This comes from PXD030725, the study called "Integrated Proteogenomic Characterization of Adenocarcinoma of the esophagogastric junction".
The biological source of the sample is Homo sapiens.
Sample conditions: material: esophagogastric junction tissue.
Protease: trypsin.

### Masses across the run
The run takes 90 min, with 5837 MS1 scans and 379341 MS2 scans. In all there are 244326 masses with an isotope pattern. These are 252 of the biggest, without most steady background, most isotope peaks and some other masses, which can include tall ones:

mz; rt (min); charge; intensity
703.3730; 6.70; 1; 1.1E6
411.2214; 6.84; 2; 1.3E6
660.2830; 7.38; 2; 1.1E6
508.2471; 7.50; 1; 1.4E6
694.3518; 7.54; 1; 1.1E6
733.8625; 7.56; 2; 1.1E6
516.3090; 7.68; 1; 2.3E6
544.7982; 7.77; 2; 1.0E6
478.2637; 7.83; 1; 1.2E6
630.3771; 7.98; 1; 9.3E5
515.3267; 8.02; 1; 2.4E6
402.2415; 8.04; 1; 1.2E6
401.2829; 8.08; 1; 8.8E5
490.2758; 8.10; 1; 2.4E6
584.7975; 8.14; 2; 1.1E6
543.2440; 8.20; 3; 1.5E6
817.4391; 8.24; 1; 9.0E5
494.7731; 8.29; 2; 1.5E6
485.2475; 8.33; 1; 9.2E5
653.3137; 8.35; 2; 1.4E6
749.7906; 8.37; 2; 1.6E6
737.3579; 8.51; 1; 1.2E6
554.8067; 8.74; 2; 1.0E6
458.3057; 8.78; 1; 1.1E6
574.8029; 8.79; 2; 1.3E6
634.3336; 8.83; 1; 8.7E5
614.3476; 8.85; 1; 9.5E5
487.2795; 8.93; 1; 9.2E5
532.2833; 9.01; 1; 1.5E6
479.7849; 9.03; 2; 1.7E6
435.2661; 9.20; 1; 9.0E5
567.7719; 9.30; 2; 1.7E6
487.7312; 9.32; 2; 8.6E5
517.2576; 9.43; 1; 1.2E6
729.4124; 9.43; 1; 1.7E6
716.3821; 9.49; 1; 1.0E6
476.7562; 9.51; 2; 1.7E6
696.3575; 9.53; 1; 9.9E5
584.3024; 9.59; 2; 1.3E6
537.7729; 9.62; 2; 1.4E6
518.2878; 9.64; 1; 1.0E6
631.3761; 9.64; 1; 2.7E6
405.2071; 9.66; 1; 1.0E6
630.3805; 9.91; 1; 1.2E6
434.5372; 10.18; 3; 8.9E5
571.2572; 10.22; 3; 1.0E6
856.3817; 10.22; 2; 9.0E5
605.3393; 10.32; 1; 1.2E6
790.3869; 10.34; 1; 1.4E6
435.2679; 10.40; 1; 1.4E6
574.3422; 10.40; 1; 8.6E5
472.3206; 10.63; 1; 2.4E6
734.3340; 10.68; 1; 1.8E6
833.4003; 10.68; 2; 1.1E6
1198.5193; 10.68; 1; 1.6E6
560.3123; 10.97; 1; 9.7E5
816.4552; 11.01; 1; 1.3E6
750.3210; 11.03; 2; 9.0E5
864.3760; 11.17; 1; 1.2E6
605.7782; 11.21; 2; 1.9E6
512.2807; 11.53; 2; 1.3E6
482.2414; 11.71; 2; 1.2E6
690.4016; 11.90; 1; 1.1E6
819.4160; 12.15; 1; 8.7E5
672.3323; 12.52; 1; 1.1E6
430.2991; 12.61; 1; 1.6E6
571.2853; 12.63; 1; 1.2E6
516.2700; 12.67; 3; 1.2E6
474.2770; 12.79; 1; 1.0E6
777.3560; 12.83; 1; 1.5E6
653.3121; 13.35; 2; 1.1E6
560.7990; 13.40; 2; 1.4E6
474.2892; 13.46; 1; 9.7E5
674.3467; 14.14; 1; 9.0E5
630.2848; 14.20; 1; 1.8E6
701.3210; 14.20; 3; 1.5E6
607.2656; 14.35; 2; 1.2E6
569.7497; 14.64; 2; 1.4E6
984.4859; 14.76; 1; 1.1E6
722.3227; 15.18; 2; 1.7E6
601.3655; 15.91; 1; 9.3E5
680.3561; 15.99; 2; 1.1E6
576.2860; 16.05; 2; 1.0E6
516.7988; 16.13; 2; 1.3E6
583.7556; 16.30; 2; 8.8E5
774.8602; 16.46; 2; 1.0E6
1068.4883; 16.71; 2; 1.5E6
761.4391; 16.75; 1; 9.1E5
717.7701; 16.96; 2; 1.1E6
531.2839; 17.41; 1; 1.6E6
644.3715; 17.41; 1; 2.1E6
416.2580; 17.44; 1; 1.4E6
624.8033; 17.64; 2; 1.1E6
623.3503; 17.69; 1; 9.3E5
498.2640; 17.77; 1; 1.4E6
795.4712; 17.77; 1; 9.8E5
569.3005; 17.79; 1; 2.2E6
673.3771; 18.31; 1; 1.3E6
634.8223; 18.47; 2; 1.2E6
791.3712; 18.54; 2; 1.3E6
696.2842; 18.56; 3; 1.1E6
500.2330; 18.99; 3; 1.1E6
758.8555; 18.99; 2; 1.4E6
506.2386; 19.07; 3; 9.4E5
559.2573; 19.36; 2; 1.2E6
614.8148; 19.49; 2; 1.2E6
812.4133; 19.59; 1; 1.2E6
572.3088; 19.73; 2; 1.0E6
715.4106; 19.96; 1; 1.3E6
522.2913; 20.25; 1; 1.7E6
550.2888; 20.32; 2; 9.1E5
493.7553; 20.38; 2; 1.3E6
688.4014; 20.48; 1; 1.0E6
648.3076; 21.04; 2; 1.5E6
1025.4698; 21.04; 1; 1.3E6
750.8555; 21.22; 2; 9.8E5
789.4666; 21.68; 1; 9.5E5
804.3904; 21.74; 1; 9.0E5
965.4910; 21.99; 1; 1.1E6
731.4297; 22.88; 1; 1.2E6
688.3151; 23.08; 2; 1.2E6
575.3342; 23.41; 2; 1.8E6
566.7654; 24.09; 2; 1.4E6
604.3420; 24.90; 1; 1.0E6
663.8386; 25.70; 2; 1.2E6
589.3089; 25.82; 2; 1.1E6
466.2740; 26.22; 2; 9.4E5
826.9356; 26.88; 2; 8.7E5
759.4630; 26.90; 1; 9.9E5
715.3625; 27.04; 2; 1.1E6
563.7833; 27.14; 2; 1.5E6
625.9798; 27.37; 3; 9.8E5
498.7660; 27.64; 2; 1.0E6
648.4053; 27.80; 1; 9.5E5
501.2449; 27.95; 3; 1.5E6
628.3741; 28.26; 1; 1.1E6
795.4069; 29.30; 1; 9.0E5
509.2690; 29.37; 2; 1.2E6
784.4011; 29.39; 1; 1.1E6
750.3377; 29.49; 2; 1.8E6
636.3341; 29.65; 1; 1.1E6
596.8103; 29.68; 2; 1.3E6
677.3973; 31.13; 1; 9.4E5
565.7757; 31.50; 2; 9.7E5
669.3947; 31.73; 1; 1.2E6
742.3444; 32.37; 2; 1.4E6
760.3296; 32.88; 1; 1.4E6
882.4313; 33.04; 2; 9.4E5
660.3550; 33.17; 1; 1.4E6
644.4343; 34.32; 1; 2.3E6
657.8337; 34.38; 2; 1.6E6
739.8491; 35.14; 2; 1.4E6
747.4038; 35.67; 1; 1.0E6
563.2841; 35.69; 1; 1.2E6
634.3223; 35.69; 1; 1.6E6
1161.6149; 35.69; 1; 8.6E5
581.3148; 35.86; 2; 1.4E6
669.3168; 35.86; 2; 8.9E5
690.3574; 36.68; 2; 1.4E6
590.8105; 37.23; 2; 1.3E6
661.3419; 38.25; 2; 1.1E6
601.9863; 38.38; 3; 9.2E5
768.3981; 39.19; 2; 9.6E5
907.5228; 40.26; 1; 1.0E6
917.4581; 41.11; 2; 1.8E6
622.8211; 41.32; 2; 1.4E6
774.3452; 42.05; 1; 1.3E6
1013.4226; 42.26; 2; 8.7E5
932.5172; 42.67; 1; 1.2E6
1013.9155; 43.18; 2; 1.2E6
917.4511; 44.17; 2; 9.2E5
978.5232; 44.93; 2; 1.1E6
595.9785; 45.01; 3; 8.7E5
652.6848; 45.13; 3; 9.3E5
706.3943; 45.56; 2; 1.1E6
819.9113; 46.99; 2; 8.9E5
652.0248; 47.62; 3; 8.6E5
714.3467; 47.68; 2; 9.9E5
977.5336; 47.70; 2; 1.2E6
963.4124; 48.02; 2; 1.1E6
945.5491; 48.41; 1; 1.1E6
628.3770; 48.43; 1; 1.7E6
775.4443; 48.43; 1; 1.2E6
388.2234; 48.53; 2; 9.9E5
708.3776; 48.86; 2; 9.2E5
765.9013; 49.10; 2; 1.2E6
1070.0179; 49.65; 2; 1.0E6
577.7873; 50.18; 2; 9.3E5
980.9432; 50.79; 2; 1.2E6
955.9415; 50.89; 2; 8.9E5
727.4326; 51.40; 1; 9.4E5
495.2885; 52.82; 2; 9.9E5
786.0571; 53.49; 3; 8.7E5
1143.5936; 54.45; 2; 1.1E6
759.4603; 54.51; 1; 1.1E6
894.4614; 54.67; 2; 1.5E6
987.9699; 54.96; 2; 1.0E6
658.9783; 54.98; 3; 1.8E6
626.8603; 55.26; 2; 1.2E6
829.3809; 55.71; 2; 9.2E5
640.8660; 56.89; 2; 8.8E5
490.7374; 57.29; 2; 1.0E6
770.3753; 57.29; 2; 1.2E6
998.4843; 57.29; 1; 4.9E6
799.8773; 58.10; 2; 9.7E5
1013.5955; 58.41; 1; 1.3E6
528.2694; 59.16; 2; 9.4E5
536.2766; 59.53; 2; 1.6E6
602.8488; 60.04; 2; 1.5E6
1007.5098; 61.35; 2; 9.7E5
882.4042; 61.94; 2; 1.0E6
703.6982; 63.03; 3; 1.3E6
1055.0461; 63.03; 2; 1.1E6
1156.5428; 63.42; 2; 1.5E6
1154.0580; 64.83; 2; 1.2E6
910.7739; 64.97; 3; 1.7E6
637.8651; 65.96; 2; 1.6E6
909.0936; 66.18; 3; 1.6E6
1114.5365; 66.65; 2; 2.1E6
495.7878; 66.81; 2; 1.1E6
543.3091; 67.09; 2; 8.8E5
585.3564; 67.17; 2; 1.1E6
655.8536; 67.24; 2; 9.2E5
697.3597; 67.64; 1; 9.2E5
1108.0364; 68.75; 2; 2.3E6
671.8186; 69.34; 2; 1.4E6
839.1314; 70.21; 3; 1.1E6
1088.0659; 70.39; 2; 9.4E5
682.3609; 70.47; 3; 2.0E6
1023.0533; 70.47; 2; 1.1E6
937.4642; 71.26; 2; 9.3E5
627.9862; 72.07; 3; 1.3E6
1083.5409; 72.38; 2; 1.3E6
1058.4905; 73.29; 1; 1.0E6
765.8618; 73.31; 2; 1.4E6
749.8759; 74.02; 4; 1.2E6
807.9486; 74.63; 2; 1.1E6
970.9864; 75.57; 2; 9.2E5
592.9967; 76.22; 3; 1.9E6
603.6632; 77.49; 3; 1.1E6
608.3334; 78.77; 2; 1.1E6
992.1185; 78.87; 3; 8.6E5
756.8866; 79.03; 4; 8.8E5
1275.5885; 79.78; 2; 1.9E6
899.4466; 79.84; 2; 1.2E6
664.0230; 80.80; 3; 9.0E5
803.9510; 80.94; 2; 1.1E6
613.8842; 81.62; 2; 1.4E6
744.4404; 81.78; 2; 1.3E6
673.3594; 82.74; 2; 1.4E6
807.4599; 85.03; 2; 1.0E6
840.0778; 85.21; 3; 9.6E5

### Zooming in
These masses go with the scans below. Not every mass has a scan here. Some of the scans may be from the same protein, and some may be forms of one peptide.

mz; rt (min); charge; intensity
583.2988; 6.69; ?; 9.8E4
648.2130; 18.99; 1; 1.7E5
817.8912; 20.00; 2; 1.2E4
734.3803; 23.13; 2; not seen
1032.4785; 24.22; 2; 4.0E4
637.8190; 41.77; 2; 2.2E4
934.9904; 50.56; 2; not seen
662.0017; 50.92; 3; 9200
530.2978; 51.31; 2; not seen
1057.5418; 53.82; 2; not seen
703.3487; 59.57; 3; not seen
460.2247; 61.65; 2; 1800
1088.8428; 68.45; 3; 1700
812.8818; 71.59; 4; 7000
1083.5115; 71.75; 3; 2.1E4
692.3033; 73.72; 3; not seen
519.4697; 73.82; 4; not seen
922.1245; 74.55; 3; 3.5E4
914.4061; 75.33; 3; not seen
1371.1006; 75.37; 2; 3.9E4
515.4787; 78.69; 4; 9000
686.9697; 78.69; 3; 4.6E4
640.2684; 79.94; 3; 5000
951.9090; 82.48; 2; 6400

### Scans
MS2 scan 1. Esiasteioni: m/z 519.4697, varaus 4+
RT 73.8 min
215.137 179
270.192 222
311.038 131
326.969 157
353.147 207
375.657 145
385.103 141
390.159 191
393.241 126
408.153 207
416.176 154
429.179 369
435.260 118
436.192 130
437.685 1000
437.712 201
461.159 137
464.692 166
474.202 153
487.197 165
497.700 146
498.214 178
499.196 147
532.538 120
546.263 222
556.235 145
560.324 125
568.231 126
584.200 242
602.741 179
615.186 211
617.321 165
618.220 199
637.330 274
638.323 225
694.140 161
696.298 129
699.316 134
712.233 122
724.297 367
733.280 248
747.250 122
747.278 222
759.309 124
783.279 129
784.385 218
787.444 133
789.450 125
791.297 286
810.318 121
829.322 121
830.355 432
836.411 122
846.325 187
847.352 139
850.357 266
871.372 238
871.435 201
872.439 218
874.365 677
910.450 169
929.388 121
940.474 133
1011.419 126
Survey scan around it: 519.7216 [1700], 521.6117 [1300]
Proposed peptides: {"RHEDGEFWM(ox)SFSDFLR": "90%"}
Source protein: Calpain-2 catalytic subunit (CAPN2, P17655)
Assignments:
| m/z | ion |
|---|---|
| 637.330 | y5+ |
| 784.385 | y6+ |
| 871.435 | y7+ |
| 724.297 | b6+ |
| 871.372 | b7+ |
| 436.192 | b7++ |
| 353.147 | b8+++ |
| 602.741 | b9++ |
| 270.192 | y2-H2O+ |
| 872.439 | y7+ 13C |

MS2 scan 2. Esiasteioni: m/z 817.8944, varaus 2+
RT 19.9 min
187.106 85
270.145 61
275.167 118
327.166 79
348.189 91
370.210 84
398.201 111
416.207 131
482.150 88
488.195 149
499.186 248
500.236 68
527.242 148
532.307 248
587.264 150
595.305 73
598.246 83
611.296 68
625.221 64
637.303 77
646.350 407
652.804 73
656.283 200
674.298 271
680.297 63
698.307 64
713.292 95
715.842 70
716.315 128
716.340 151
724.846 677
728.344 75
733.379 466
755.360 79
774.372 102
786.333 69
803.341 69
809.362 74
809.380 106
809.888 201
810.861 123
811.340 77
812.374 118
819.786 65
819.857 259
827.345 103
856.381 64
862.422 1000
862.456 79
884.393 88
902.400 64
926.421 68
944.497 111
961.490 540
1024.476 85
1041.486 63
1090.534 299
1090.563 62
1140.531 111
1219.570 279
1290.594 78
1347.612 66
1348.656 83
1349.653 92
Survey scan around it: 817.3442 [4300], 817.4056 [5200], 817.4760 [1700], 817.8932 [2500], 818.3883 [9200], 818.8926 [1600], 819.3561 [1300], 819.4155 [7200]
Proposed peptides: {"SVTGAEEVESNGSLQK": "99%"}
Source protein: Calpain-2 catalytic subunit (CAPN2, P17655)
Assignments:
| m/z | ion |
|---|---|
| 275.167 | y2+ |
| 532.307 | y5+ |
| 646.350 | y6+ |
| 733.379 | y7+ |
| 862.422 | y8+ |
| 961.490 | y9+ |
| 1090.534 | y10+ |
| 1219.570 | y11+ |
| 1290.594 | y12+ |
| 1347.612 | y13+ |
| 724.846 | y14++ |
| 774.372 | y15++ |
| 187.106 | b2+ |
| 416.207 | b5+ |
| 674.298 | b7+ |
| 902.400 | b9+ |
| 637.303 | y12-NH3++ |
| 715.842 | y14-H2O++ |
| 716.340 | y14-NH3++ |
| 270.145 | b3-H2O+ |
| 327.166 | b4-H2O+ |
| 398.201 | b5-H2O+ |
| 527.242 | b6-H2O+ |
| 656.283 | b7-H2O+ |
| 755.360 | b8-H2O+ |
| 884.393 | b9-H2O+ |
| 809.380 | parent-NH3++ |
| 809.888 | parent-NH3++ 13C |

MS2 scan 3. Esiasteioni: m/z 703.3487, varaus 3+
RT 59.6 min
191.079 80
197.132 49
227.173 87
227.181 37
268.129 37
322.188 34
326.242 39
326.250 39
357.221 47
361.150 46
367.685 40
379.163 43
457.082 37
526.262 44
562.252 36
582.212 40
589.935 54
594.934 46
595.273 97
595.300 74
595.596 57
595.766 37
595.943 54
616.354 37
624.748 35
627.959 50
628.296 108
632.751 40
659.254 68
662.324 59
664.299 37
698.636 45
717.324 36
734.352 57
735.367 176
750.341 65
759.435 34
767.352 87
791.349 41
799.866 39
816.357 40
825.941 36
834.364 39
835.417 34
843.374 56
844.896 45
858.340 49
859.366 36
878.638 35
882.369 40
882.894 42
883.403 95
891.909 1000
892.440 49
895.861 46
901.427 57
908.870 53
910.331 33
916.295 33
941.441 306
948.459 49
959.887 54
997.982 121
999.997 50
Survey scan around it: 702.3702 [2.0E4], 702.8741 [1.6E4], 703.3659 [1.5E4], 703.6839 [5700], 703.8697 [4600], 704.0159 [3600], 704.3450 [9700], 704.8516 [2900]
Proposed peptides: {"ILVPSTFEPNKDGDFC(cam)IR": "90%"}
Source protein: Calpain-2 catalytic subunit (CAPN2, P17655)
Assignments:
| m/z | ion |
|---|---|
| 595.300 | y4+ |
| 767.352 | y6+ |
| 882.369 | y7+ |
| 799.866 | y13++ |
| 843.374 | y14++ |
| 891.909 | y15++ |
| 941.441 | y16++ |
| 627.959 | y16+++ |
| 997.982 | y17++ |
| 227.173 | b2+ |
| 326.242 | b3+ |
| 791.349 | y13-NH3++ |
| 834.364 | y14-H2O++ |
| 882.894 | y15-H2O++ |
| 883.403 | y15-NH3++ |
| 562.252 | int. PSTFE |
| 628.296 | y16+++ 13C |

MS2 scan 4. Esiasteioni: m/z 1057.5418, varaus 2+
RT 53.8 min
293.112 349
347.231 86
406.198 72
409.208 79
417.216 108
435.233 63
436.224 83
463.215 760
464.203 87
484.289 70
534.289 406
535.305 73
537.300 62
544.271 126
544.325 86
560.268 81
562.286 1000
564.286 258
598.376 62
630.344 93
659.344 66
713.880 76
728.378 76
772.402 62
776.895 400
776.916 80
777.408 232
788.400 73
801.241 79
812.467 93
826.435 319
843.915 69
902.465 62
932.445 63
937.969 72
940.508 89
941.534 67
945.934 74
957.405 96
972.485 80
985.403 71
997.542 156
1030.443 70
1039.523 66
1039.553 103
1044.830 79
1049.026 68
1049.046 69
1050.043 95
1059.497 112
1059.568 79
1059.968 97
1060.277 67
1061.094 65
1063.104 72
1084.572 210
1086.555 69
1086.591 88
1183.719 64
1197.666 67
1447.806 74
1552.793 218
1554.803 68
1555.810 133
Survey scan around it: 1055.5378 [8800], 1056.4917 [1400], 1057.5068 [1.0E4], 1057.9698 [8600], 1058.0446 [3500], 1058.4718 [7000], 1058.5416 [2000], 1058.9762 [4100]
Proposed peptides: {"GIYEVPEELSGQTNIHLSK": "99%"}
Source protein: Calpain-2 catalytic subunit (CAPN2, P17655)
Assignments:
| m/z | ion |
|---|---|
| 347.231 | y3+ |
| 484.289 | y4+ |
| 812.467 | y7+ |
| 940.508 | y8+ |
| 997.542 | y9+ |
| 1084.572 | y10+ |
| 1197.666 | y11+ |
| 728.378 | y13++ |
| 1552.793 | y14+ |
| 776.895 | y14++ |
| 826.435 | y15++ |
| 972.485 | y17++ |
| 463.215 | b4+ |
| 562.286 | b5+ |
| 659.344 | b6+ |
| 544.271 | b5-H2O+ |
| 932.445 | b17-NH3++ |
| 534.289 | a5+ |
| 1049.026 | parent-NH3++ |
| 293.112 | int. YE |
| 406.198 | int. IYE |

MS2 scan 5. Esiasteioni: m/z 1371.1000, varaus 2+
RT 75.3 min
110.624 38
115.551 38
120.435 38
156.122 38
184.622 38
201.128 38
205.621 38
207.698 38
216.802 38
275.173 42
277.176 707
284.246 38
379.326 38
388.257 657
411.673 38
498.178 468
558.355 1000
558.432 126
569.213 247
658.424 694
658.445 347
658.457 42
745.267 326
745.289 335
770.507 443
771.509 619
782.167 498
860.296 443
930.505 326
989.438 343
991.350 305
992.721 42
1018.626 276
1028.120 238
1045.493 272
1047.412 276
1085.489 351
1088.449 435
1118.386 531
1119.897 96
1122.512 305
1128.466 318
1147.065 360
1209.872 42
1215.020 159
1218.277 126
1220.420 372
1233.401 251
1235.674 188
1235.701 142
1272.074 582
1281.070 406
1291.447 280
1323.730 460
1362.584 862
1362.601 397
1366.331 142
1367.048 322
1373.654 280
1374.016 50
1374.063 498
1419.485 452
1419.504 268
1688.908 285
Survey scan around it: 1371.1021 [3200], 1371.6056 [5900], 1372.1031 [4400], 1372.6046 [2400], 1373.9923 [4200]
Proposed peptides: {"LEEEDEDEEDGESGC(cam)TFLVGLIQK": "90%"}
Source protein: Calpain-2 catalytic subunit (CAPN2, P17655)
Assignments:
| m/z | ion |
|---|---|
| 275.173 | y2+ |
| 388.257 | y3+ |
| 558.355 | y5+ |
| 770.507 | y7+ |
| 1018.626 | y9+ |
| 1235.674 | y11+ |
| 745.289 | b6+ |
| 1118.386 | b9+ |
| 1419.485 | b12+ |
| 1362.584 | parent-NH3++ |

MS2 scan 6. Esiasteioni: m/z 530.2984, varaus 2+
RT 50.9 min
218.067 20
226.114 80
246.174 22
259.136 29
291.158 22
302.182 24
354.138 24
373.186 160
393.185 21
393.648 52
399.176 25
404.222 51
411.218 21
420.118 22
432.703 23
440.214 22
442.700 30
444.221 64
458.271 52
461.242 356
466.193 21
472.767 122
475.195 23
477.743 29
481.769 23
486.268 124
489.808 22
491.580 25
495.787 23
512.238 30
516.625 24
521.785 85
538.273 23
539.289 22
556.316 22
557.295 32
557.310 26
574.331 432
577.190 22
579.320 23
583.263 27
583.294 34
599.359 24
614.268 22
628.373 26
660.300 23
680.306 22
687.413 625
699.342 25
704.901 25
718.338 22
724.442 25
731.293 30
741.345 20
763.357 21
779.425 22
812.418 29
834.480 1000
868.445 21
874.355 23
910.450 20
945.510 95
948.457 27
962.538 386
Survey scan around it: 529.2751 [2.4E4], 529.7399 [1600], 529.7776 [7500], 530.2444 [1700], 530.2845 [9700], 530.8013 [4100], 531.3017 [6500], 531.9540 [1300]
Proposed peptides: {"PQFIIGGATR": "99%"}
Source protein: Calpain-2 catalytic subunit (CAPN2, P17655)
Assignments:
| m/z | ion |
|---|---|
| 404.222 | y4+ |
| 461.242 | y5+ |
| 574.331 | y6+ |
| 687.413 | y7+ |
| 834.480 | y8+ |
| 962.538 | y9+ |
| 481.769 | y9++ |
| 226.114 | b2+ |
| 373.186 | b3+ |
| 486.268 | b4+ |
| 599.359 | b5+ |
| 259.136 | y2-NH3+ |
| 444.221 | y5-NH3+ |
| 556.316 | y6-H2O+ |
| 557.310 | y6-NH3+ |
| 945.510 | y9-NH3+ |
| 472.767 | y9-H2O++ |
| 868.445 | b9-NH3+ |
| 458.271 | a4+ |
| 521.785 | parent-NH3++ |

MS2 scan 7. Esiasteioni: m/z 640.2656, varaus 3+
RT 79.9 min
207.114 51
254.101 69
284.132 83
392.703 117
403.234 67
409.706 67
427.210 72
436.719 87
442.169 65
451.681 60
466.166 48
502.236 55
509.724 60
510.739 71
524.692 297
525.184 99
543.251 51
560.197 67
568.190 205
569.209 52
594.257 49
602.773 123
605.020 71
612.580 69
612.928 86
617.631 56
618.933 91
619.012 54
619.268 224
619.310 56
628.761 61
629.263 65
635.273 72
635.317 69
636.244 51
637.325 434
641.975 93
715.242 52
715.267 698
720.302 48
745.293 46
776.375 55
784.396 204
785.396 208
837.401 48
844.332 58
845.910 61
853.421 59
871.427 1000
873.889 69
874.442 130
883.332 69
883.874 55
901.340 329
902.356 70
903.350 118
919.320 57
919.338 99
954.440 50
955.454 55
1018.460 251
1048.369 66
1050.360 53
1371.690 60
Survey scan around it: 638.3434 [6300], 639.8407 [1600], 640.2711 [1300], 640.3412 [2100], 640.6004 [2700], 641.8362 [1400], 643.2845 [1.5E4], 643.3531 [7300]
Compared with scan 1, this peptide measures about 156.07 Da lighter. Shared peaks include scan 1's y5+, y6+ and y7+. Moved by the same mass, divided by the ion's charge: that scan's b9++ to 524.692 (b8++ here).
Proposed peptides: {"HEDGEFWM(ox)SFSDFLR": "90%"}
Source protein: Calpain-2 catalytic subunit (CAPN2, P17655)
Assignments:
| m/z | ion |
|---|---|
| 637.325 | y5+ |
| 784.396 | y6+ |
| 392.703 | y6++ |
| 871.427 | y7+ |
| 1018.460 | y8+ |
| 602.773 | y9++ |
| 568.190 | b5+ |
| 715.267 | b6+ |
| 901.340 | b7+ |
| 1048.369 | b8+ |
| 524.692 | b8++ |
| 619.310 | y5-H2O+ |
| 853.421 | y7-H2O+ |
| 427.210 | y7-H2O++ |
| 594.257 | y9-NH3++ |
| 883.332 | b7-H2O+ |
| 442.169 | b7-H2O++ |
| 618.933 | parent-CH4SO+++ |
| 785.396 | y6+ 13C |

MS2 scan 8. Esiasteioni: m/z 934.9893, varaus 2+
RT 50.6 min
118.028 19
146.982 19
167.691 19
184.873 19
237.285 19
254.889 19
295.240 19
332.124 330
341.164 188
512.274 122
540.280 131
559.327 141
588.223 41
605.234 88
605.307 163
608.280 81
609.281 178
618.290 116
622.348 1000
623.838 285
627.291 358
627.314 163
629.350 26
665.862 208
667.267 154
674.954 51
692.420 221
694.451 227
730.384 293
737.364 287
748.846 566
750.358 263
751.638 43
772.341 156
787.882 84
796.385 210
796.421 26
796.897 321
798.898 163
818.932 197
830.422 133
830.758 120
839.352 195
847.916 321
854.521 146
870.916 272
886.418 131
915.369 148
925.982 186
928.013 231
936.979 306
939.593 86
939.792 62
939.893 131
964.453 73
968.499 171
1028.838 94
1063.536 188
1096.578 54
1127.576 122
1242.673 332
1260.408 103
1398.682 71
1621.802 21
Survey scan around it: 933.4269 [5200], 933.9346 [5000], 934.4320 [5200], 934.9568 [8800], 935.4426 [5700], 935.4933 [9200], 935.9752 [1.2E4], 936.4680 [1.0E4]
Proposed peptides: no confident match

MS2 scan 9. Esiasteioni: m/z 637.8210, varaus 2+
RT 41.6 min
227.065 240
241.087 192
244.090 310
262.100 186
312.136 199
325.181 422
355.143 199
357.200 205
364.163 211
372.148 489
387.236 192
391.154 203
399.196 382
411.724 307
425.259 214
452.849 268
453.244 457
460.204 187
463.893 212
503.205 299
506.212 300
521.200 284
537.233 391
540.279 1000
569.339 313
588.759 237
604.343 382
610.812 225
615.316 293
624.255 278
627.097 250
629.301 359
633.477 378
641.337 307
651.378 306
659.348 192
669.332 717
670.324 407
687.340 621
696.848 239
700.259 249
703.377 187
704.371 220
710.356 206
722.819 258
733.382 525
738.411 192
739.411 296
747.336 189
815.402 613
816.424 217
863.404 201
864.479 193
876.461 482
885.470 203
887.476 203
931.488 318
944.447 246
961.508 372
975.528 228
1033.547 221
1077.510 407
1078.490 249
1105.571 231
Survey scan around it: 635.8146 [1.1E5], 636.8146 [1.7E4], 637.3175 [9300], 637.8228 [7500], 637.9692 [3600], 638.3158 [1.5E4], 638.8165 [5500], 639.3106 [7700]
Proposed peptides: {"VVPLNQSFQEN": "70%", "another sequence or form": "30%"}
Source protein: Calpain-2 catalytic subunit (CAPN2, P17655), if the peptide is right
Assignments:
| m/z | ion |
|---|---|
| 262.100 | y2+ |
| 537.233 | y4+ |
| 624.255 | y5+ |
| 651.378 | b6+ |
| 738.411 | b7+ |
| 885.470 | b8+ |
| 244.090 | y2-H2O+ |
| 372.148 | y3-H2O+ |
| 629.301 | parent-NH3++ |

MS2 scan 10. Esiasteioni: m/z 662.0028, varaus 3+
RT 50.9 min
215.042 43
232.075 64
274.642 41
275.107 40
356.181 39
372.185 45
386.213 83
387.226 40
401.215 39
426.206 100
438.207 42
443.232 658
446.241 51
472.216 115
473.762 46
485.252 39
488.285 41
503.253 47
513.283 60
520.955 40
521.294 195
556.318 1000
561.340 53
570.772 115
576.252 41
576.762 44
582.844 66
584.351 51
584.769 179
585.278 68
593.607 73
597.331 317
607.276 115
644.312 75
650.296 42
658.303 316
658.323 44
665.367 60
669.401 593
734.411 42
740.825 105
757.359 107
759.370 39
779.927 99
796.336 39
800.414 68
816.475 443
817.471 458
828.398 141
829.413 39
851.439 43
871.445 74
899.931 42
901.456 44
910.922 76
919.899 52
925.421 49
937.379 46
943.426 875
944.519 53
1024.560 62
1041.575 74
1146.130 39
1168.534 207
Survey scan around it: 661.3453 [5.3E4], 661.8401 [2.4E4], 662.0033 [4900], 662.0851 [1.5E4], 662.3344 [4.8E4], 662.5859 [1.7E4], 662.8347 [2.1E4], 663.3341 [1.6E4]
Proposed peptides: {"RPTEIC(cam)ADPQFIIGGAT(-h2o)R": "85%", "another sequence or form": "15%"}
Source protein: Calpain-2 catalytic subunit (CAPN2, P17655)
Assignments:
| m/z | ion |
|---|---|
| 386.213 | y4+ |
| 443.232 | y5+ |
| 556.318 | y6+ |
| 669.401 | y7+ |
| 816.475 | y8+ |
| 944.519 | y9+ |
| 1041.575 | y10+ |
| 521.294 | y10++ |
| 597.331 | b5+ |
| 757.359 | b6+ |
| 828.398 | b7+ |
| 943.426 | b8+ |
| 472.216 | b8++ |
| 1168.534 | b10+ |
| 584.769 | b10++ |
| 658.303 | b11++ |
| 426.206 | y5-NH3+ |
| 1024.560 | y10-NH3+ |
| 925.421 | b8-H2O+ |
| 576.252 | b10-NH3++ |
| 232.075 | int. C(cam)A |
| 817.471 | y8+ 13C |

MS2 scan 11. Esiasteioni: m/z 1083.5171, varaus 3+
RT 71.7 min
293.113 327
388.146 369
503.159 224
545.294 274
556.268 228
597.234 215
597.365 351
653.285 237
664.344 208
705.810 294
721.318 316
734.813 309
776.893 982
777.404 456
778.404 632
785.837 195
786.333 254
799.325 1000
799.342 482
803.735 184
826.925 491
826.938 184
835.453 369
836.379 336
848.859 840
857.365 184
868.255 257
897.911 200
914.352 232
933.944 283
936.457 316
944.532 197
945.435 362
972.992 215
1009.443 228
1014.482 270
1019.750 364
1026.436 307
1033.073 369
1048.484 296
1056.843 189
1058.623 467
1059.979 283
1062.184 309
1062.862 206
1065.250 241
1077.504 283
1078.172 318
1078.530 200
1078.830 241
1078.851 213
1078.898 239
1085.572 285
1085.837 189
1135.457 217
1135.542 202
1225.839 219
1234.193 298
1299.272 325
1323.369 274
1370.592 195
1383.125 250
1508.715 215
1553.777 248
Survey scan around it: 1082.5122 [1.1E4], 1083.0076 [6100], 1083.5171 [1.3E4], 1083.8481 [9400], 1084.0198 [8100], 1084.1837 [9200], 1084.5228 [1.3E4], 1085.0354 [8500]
Proposed peptides: {"M(ox)GEDMHTIGFGIYEVPEELSGQTNIHLSK": "60%", "MGEDM(ox)HTIGFGIYEVPEELSGQTNIHLSK": "30%"}
The fragments leave the site open.
Source protein: Calpain-2 catalytic subunit (CAPN2, P17655)
Assignments, taking the likeliest candidate:
| m/z | ion |
|---|---|
| 597.365 | y5+ |
| 776.893 | y14++ |
| 1135.457 | b10+ |
| 653.285 | b12++ |
| 734.813 | b13++ |
| 799.342 | b14++ |
| 848.859 | b15++ |
| 1026.436 | b18++ |
| 1383.125 | b25++ |
| 1077.504 | parent-H2O+++ |

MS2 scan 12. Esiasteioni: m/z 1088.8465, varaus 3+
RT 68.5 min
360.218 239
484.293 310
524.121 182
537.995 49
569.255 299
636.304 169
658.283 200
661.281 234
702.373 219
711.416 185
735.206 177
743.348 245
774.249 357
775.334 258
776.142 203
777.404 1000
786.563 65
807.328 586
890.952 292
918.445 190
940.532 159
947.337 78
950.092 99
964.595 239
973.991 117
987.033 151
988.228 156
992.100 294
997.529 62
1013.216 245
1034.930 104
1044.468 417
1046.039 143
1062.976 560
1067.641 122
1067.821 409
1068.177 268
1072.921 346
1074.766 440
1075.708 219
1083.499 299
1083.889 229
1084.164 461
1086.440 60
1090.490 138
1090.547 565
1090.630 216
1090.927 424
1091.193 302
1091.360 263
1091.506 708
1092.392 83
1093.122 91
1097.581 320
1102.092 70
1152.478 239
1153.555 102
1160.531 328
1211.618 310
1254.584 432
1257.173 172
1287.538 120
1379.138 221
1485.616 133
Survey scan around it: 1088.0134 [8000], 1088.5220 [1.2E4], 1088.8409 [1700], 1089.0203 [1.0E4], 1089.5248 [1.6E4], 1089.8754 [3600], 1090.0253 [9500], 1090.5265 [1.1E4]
Proposed peptides: {"M(ox)GEDM(ox)HTIGFGIYEVPEELSGQTNIHLSK": "90%"}
Source protein: Calpain-2 catalytic subunit (CAPN2, P17655)
Assignments:
| m/z | ion |
|---|---|
| 484.293 | y4+ |
| 711.416 | y6+ |
| 940.532 | y8+ |
| 997.529 | y9+ |
| 890.952 | y16++ |
| 661.281 | b12++ |
| 807.328 | b14++ |

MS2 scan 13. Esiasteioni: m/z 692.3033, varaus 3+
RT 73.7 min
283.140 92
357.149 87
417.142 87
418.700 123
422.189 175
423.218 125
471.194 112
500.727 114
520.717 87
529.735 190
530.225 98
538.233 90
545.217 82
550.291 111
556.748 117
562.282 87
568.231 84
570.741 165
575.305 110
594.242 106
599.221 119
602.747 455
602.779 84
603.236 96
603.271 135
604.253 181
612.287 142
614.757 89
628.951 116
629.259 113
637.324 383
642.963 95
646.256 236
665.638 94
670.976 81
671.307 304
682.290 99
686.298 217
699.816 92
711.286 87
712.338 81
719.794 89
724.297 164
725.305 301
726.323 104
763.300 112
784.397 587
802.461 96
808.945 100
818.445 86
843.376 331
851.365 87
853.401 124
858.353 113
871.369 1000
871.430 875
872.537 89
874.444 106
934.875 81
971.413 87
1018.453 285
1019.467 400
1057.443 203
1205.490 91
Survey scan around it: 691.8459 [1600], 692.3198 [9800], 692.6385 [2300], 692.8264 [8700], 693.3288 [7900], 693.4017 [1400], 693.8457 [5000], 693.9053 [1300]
The same neutral mass as scan 1, in a different charge state and at about the same time. Recurring here: scan 1's b6+, b7+, b9++, y5+, y6+ and y7+.
Proposed peptides: {"RHEDGEFWM(ox)SFSDFLR": "99%"}
Source protein: Calpain-2 catalytic subunit (CAPN2, P17655)
Assignments:
| m/z | ion |
|---|---|
| 550.291 | y4+ |
| 637.324 | y5+ |
| 784.397 | y6+ |
| 871.430 | y7+ |
| 1018.453 | y8+ |
| 602.779 | y9++ |
| 538.233 | b4+ |
| 724.297 | b6+ |
| 871.369 | b7+ |
| 1057.443 | b8+ |
| 602.747 | b9++ |
| 646.256 | b10++ |
| 719.794 | b11++ |
| 763.300 | b12++ |
| 853.401 | y7-H2O+ |
| 500.727 | y8-H2O++ |
| 520.717 | b8-NH3++ |
| 594.242 | b9-NH3++ |
| 711.286 | b11-NH3++ |
| 686.298 | parent-H2O+++ |

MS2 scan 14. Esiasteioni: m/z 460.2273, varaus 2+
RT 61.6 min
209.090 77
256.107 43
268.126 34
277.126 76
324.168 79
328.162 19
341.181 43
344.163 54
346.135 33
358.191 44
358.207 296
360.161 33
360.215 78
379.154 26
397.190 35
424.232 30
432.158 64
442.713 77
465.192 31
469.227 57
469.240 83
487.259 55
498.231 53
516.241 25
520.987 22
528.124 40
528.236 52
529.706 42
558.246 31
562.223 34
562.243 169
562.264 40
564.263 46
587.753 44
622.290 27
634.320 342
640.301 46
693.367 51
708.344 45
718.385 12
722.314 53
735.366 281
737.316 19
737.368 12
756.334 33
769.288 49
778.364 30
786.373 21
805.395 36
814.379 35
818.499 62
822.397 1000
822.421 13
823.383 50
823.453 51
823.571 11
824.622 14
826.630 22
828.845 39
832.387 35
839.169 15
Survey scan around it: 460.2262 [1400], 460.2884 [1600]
Proposed peptides: {"PSTFEPNK": "99%"}
Source protein: Calpain-2 catalytic subunit (CAPN2, P17655) (or a close relative)
Assignments:
| m/z | ion |
|---|---|
| 358.207 | y3+ |
| 487.259 | y4+ |
| 634.320 | y5+ |
| 735.366 | y6+ |
| 822.397 | y7+ |
| 562.243 | b5+ |
| 341.181 | y3-NH3+ |
| 469.240 | y4-H2O+ |
| 268.126 | b3-H2O+ |

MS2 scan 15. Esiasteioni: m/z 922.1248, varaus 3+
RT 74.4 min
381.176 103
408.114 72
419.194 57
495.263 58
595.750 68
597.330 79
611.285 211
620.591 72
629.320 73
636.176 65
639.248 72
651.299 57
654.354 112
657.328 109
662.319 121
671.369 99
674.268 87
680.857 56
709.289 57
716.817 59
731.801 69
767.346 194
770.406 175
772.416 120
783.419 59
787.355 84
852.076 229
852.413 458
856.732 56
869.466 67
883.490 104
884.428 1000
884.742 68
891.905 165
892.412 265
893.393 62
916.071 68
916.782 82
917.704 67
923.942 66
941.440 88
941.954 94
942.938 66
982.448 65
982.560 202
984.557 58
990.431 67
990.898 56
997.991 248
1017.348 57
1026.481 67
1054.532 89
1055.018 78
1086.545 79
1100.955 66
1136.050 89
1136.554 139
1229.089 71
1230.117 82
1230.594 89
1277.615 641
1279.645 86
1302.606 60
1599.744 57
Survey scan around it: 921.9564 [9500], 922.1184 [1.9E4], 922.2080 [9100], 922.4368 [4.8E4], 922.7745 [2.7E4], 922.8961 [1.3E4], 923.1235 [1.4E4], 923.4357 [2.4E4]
Relative to scan 3, this peptide measures about 656.33 Da heavier. Recurring here: that scan's y6+, y15++, y16++ and y17++. Moved by the same mass: that scan's b2+ to 883.490 (b8+ here), b3+ to 982.560 (b9+ here).
Proposed peptides: {"LPPGEYILVPSTFEPNKDGDFC(cam)IR": "90%"}
Source protein: Calpain-2 catalytic subunit (CAPN2, P17655)
Assignments:
| m/z | ion |
|---|---|
| 767.346 | y6+ |
| 611.285 | y10++ |
| 891.905 | y15++ |
| 941.440 | y16++ |
| 997.991 | y17++ |
| 1054.532 | y18++ |
| 1136.050 | y19++ |
| 1229.089 | y21++ |
| 1277.615 | y22++ |
| 852.076 | y22+++ |
| 884.428 | y23+++ |
| 657.328 | b6+ |
| 770.406 | b7+ |
| 883.490 | b8+ |
| 982.560 | b9+ |
| 381.176 | int. PPGE |
| 852.413 | y22+++ 13C |
| 892.412 | y15++ 13C |
| 1136.554 | y19++ 13C |

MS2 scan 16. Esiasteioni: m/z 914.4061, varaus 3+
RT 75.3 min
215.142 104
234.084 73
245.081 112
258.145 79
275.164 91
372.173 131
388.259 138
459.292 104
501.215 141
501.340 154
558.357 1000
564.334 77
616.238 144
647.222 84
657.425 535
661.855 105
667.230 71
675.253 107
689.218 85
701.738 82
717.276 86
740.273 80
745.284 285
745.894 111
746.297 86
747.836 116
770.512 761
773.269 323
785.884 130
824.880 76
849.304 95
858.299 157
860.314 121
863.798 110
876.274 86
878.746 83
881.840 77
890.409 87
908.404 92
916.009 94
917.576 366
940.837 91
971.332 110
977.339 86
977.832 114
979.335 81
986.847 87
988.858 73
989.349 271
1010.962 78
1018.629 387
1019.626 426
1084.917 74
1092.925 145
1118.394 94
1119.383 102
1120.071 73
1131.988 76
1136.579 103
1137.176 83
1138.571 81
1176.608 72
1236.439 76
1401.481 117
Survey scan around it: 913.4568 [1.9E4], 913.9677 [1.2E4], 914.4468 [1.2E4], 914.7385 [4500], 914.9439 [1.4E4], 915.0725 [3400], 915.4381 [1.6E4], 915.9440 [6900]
Same neutral mass as scan 5, at another charge and at about the same time. Shared peaks include scan 5's b6+, b9+, y3+, y5+, y7+ and y9+.
Proposed peptides: {"LEEEDEDEEDGESGC(cam)TFLVGLIQK": "99%"}
Source protein: Calpain-2 catalytic subunit (CAPN2, P17655)
Assignments:
| m/z | ion |
|---|---|
| 388.259 | y3+ |
| 501.340 | y4+ |
| 558.357 | y5+ |
| 657.425 | y6+ |
| 770.512 | y7+ |
| 917.576 | y8+ |
| 459.292 | y8++ |
| 1018.629 | y9+ |
| 661.855 | y12++ |
| 372.173 | b3+ |
| 501.215 | b4+ |
| 616.238 | b5+ |
| 745.284 | b6+ |
| 860.314 | b7+ |
| 989.349 | b8+ |
| 1118.394 | b9+ |
| 258.145 | y2-NH3+ |
| 745.894 | y14-H2O++ |
| 971.332 | b8-H2O+ |
| 1401.481 | b12-H2O+ |
| 215.142 | a2+ |
| 908.404 | parent-H2O+++ |
| 1019.626 | y9+ 13C |

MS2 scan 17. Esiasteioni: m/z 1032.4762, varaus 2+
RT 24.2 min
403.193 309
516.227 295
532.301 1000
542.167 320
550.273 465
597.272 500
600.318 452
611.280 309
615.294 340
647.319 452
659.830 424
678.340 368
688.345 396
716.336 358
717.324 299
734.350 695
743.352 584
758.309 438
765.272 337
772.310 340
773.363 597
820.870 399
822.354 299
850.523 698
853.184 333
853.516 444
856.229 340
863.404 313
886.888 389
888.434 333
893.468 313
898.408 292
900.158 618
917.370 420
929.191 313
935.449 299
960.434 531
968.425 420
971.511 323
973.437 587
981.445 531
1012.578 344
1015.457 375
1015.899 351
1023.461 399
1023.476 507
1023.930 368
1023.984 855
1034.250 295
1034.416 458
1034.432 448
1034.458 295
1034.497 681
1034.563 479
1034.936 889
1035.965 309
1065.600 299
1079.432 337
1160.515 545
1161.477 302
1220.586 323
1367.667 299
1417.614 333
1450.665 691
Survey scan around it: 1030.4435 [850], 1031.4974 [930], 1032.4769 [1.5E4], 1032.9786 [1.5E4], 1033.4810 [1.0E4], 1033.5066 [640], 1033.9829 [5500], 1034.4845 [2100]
Proposed peptides: no confident match

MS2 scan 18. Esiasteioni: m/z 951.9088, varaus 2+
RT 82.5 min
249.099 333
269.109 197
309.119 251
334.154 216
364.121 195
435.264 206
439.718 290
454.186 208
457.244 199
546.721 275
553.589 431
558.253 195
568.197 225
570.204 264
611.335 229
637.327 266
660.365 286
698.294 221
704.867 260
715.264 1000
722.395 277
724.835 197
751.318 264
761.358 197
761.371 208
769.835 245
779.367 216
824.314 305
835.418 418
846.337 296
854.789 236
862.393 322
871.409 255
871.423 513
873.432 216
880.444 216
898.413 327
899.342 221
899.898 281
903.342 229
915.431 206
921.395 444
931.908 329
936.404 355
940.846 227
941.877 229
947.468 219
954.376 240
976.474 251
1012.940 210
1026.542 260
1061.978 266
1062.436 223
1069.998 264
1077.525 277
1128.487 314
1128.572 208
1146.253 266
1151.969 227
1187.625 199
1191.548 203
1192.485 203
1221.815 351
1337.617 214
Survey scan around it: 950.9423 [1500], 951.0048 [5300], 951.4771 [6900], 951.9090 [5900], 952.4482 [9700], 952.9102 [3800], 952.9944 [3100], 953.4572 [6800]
Against scan 7, this peptide measures about 15.97 Da lighter. Recurring here: that scan's b5+, b6+, y5+ and y7+.
Proposed peptides: {"HEDGEFWMSFSDFLR": "90%"}
Source protein: Calpain-2 catalytic subunit (CAPN2, P17655)
Assignments:
| m/z | ion |
|---|---|
| 435.264 | y3+ |
| 637.327 | y5+ |
| 871.423 | y7+ |
| 568.197 | b5+ |
| 715.264 | b6+ |
| 249.099 | b2-H2O+ |
| 364.121 | b3-H2O+ |

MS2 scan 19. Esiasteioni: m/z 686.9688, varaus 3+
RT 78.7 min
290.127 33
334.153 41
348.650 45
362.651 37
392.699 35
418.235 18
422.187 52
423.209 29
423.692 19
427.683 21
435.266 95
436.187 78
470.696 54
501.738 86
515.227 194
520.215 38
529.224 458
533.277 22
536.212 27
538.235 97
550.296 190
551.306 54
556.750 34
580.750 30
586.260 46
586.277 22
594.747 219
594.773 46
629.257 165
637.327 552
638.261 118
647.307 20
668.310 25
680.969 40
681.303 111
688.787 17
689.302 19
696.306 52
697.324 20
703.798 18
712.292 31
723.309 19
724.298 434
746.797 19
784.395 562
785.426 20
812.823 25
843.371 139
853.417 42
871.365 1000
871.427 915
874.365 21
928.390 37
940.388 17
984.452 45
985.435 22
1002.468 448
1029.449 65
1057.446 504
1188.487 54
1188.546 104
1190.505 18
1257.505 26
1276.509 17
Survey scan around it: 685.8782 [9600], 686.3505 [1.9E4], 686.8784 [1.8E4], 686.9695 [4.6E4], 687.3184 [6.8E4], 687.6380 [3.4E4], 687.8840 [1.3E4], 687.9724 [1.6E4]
Relative to scan 1, this peptide measures about 15.97 Da lighter. The peaks in common include scan 1's b6+, b7+, b7++, y5+, y6+ and y7+. Shifted by that mass, divided by the ion's charge: scan 1's b9++ to 594.747.
Proposed peptides: {"RHEDGEFWMSFSDFLR": "99%"}
Source protein: Calpain-2 catalytic subunit (CAPN2, P17655)
Assignments:
| m/z | ion |
|---|---|
| 435.266 | y3+ |
| 550.296 | y4+ |
| 637.327 | y5+ |
| 784.395 | y6+ |
| 392.699 | y6++ |
| 871.427 | y7+ |
| 1002.468 | y8+ |
| 501.738 | y8++ |
| 1188.546 | y9+ |
| 594.773 | y9++ |
| 668.310 | y10++ |
| 423.209 | b3+ |
| 538.235 | b4+ |
| 724.298 | b6+ |
| 362.651 | b6++ |
| 871.365 | b7+ |
| 436.187 | b7++ |
| 1057.446 | b8+ |
| 529.224 | b8++ |
| 1188.487 | b9+ |
| 594.747 | b9++ |
| 638.261 | b10++ |
| 812.823 | b13++ |
| 853.417 | y7-H2O+ |
| 984.452 | y8-H2O+ |
| 985.435 | y8-NH3+ |
| 586.260 | y9-NH3++ |
| 874.365 | y14-H2O++ |
| 520.215 | b8-H2O++ |
| 1257.505 | b10-H2O+ |
| 629.257 | b10-H2O++ |
| 746.797 | b12-NH3++ |
| 696.306 | a6+ |
| 843.371 | a7+ |
| 1029.449 | a8+ |
| 680.969 | parent-H2O+++ |
| 681.303 | parent-NH3+++ |
| 334.153 | int. FW |

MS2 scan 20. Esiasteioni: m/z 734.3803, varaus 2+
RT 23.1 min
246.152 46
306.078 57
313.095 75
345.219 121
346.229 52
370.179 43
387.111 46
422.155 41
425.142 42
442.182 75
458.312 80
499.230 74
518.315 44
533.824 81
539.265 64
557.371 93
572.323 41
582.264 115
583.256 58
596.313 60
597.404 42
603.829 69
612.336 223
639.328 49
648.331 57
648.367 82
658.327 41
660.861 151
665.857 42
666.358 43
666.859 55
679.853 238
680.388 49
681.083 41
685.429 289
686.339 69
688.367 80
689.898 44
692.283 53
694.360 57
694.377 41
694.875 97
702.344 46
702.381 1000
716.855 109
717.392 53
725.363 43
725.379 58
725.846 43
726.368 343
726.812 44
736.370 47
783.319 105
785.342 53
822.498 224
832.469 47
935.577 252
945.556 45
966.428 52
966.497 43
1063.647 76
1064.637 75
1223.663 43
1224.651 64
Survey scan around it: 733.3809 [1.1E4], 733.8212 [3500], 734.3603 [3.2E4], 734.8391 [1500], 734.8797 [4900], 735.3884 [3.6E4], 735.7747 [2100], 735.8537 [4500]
Proposed peptides: {"M(ox)PC(cam)QLHQVIVAR": "99%"}
Source protein: Calpain-2 catalytic subunit (CAPN2, P17655)
Assignments:
| m/z | ion |
|---|---|
| 246.152 | y2+ |
| 345.219 | y3+ |
| 458.312 | y4+ |
| 557.371 | y5+ |
| 685.429 | y6+ |
| 822.498 | y7+ |
| 935.577 | y8+ |
| 1063.647 | y9+ |
| 1223.663 | y10+ |
| 612.336 | y10++ |
| 660.861 | y11++ |
| 783.319 | b6+ |
| 603.829 | y10-NH3++ |
| 387.111 | b3-H2O+ |
| 582.264 | b5-CH4SO+ |
| 702.381 | parent-CH4SO++ |
| 725.379 | parent-H2O++ |
| 499.230 | int. PC(cam)QL |

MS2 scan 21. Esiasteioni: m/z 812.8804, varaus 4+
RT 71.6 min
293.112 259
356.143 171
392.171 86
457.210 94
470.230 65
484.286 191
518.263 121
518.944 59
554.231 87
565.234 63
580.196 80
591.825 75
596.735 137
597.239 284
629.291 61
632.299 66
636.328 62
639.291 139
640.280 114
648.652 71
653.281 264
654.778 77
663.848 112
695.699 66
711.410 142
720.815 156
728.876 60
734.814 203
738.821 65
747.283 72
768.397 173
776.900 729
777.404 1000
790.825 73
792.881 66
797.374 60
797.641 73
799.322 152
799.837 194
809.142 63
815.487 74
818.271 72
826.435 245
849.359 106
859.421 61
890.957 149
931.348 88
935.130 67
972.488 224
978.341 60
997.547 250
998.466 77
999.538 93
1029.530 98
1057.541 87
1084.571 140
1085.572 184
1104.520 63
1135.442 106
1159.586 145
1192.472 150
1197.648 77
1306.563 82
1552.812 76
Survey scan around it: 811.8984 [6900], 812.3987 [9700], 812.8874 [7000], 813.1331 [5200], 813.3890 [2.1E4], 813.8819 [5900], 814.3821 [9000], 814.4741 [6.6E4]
Compared with scan 12, the neutral mass is about 16.03 Da lighter. Shared peaks include that scan's y4+, y6+, y9+ and y16++. Moved by the same mass, divided by the ion's charge: that scan's b12++ to 653.281, b14++ to 799.322.
Proposed peptides: {"MGEDM(ox)HTIGFGIYEVPEELSGQTNIHLSK": "50%", "M(ox)GEDMHTIGFGIYEVPEELSGQTNIHLSK": "50%"}
The fragments leave the site open.
Source protein: Calpain-2 catalytic subunit (CAPN2, P17655)
Assignments, taking the likeliest candidate:
| m/z | ion |
|---|---|
| 484.286 | y4+ |
| 711.410 | y6+ |
| 997.547 | y9+ |
| 1084.571 | y10+ |
| 1197.648 | y11+ |
| 663.848 | y12++ |
| 1552.812 | y14+ |
| 776.900 | y14++ |
| 518.263 | y14+++ |
| 826.435 | y15++ |
| 890.957 | y16++ |
| 972.488 | y17++ |
| 648.652 | y17+++ |
| 1057.541 | y19++ |
| 1159.586 | y21++ |
| 818.271 | b7+ |
| 931.348 | b8+ |
| 1135.442 | b10+ |
| 1192.472 | b11+ |
| 596.735 | b11++ |
| 653.281 | b12++ |
| 734.814 | b13++ |
| 799.322 | b14++ |
| 768.397 | y14-NH3++ |
| 293.112 | int. YE |
| 356.143 | int. PEE |
| 777.404 | y14++ 13C |
| 1085.572 | y10+ 13C |

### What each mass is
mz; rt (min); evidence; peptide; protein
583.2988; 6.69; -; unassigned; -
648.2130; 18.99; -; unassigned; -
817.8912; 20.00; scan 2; SVTGAEEVESNGSLQK; CAPN2
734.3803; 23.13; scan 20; M(ox)PC(cam)QLHQVIVAR; CAPN2
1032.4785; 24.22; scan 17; unassigned; -
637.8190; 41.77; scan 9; VVPLNQSFQEN (uncertain); CAPN2, if the peptide is right
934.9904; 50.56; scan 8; unassigned; -
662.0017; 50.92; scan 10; RPTEIC(cam)ADPQFIIGGAT(-h2o)R; CAPN2
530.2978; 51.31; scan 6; PQFIIGGATR; CAPN2
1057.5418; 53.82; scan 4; GIYEVPEELSGQTNIHLSK; CAPN2
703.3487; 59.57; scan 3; ILVPSTFEPNKDGDFC(cam)IR; CAPN2
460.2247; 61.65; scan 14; PSTFEPNK; CAPN2 (or a close relative)
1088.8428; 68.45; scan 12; M(ox)GEDM(ox)HTIGFGIYEVPEELSGQTNIHLSK; CAPN2
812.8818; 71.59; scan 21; MGEDM(ox)HTIGFGIYEVPEELSGQTNIHLSK (site uncertain); CAPN2
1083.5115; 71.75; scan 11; M(ox)GEDMHTIGFGIYEVPEELSGQTNIHLSK (site uncertain); CAPN2
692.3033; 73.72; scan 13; RHEDGEFWM(ox)SFSDFLR; CAPN2
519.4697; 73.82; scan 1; RHEDGEFWM(ox)SFSDFLR; CAPN2
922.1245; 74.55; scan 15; LPPGEYILVPSTFEPNKDGDFC(cam)IR; CAPN2
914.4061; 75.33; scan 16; LEEEDEDEEDGESGC(cam)TFLVGLIQK; CAPN2
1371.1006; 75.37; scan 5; LEEEDEDEEDGESGC(cam)TFLVGLIQK; CAPN2
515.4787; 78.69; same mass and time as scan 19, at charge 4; RHEDGEFWMSFSDFLR; CAPN2
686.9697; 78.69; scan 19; RHEDGEFWMSFSDFLR; CAPN2
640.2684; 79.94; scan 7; HEDGEFWM(ox)SFSDFLR; CAPN2
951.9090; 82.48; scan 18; HEDGEFWMSFSDFLR; CAPN2

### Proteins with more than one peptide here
- Scans 1, 2, 3, 4, 5, 6, 7, 10, 11, 12, 13, 14, 15, 16, 18, 19, 20 and 21: 12 peptides of Calpain-2 catalytic subunit (CAPN2, P17655). These scans cover residues 77-94, 265-280, 318-333, 391-414, 422-450, 477-500 and 638-649 of its 700 residues. 1 of the peptides could also come from a close relative. Scan 9 may belong here too.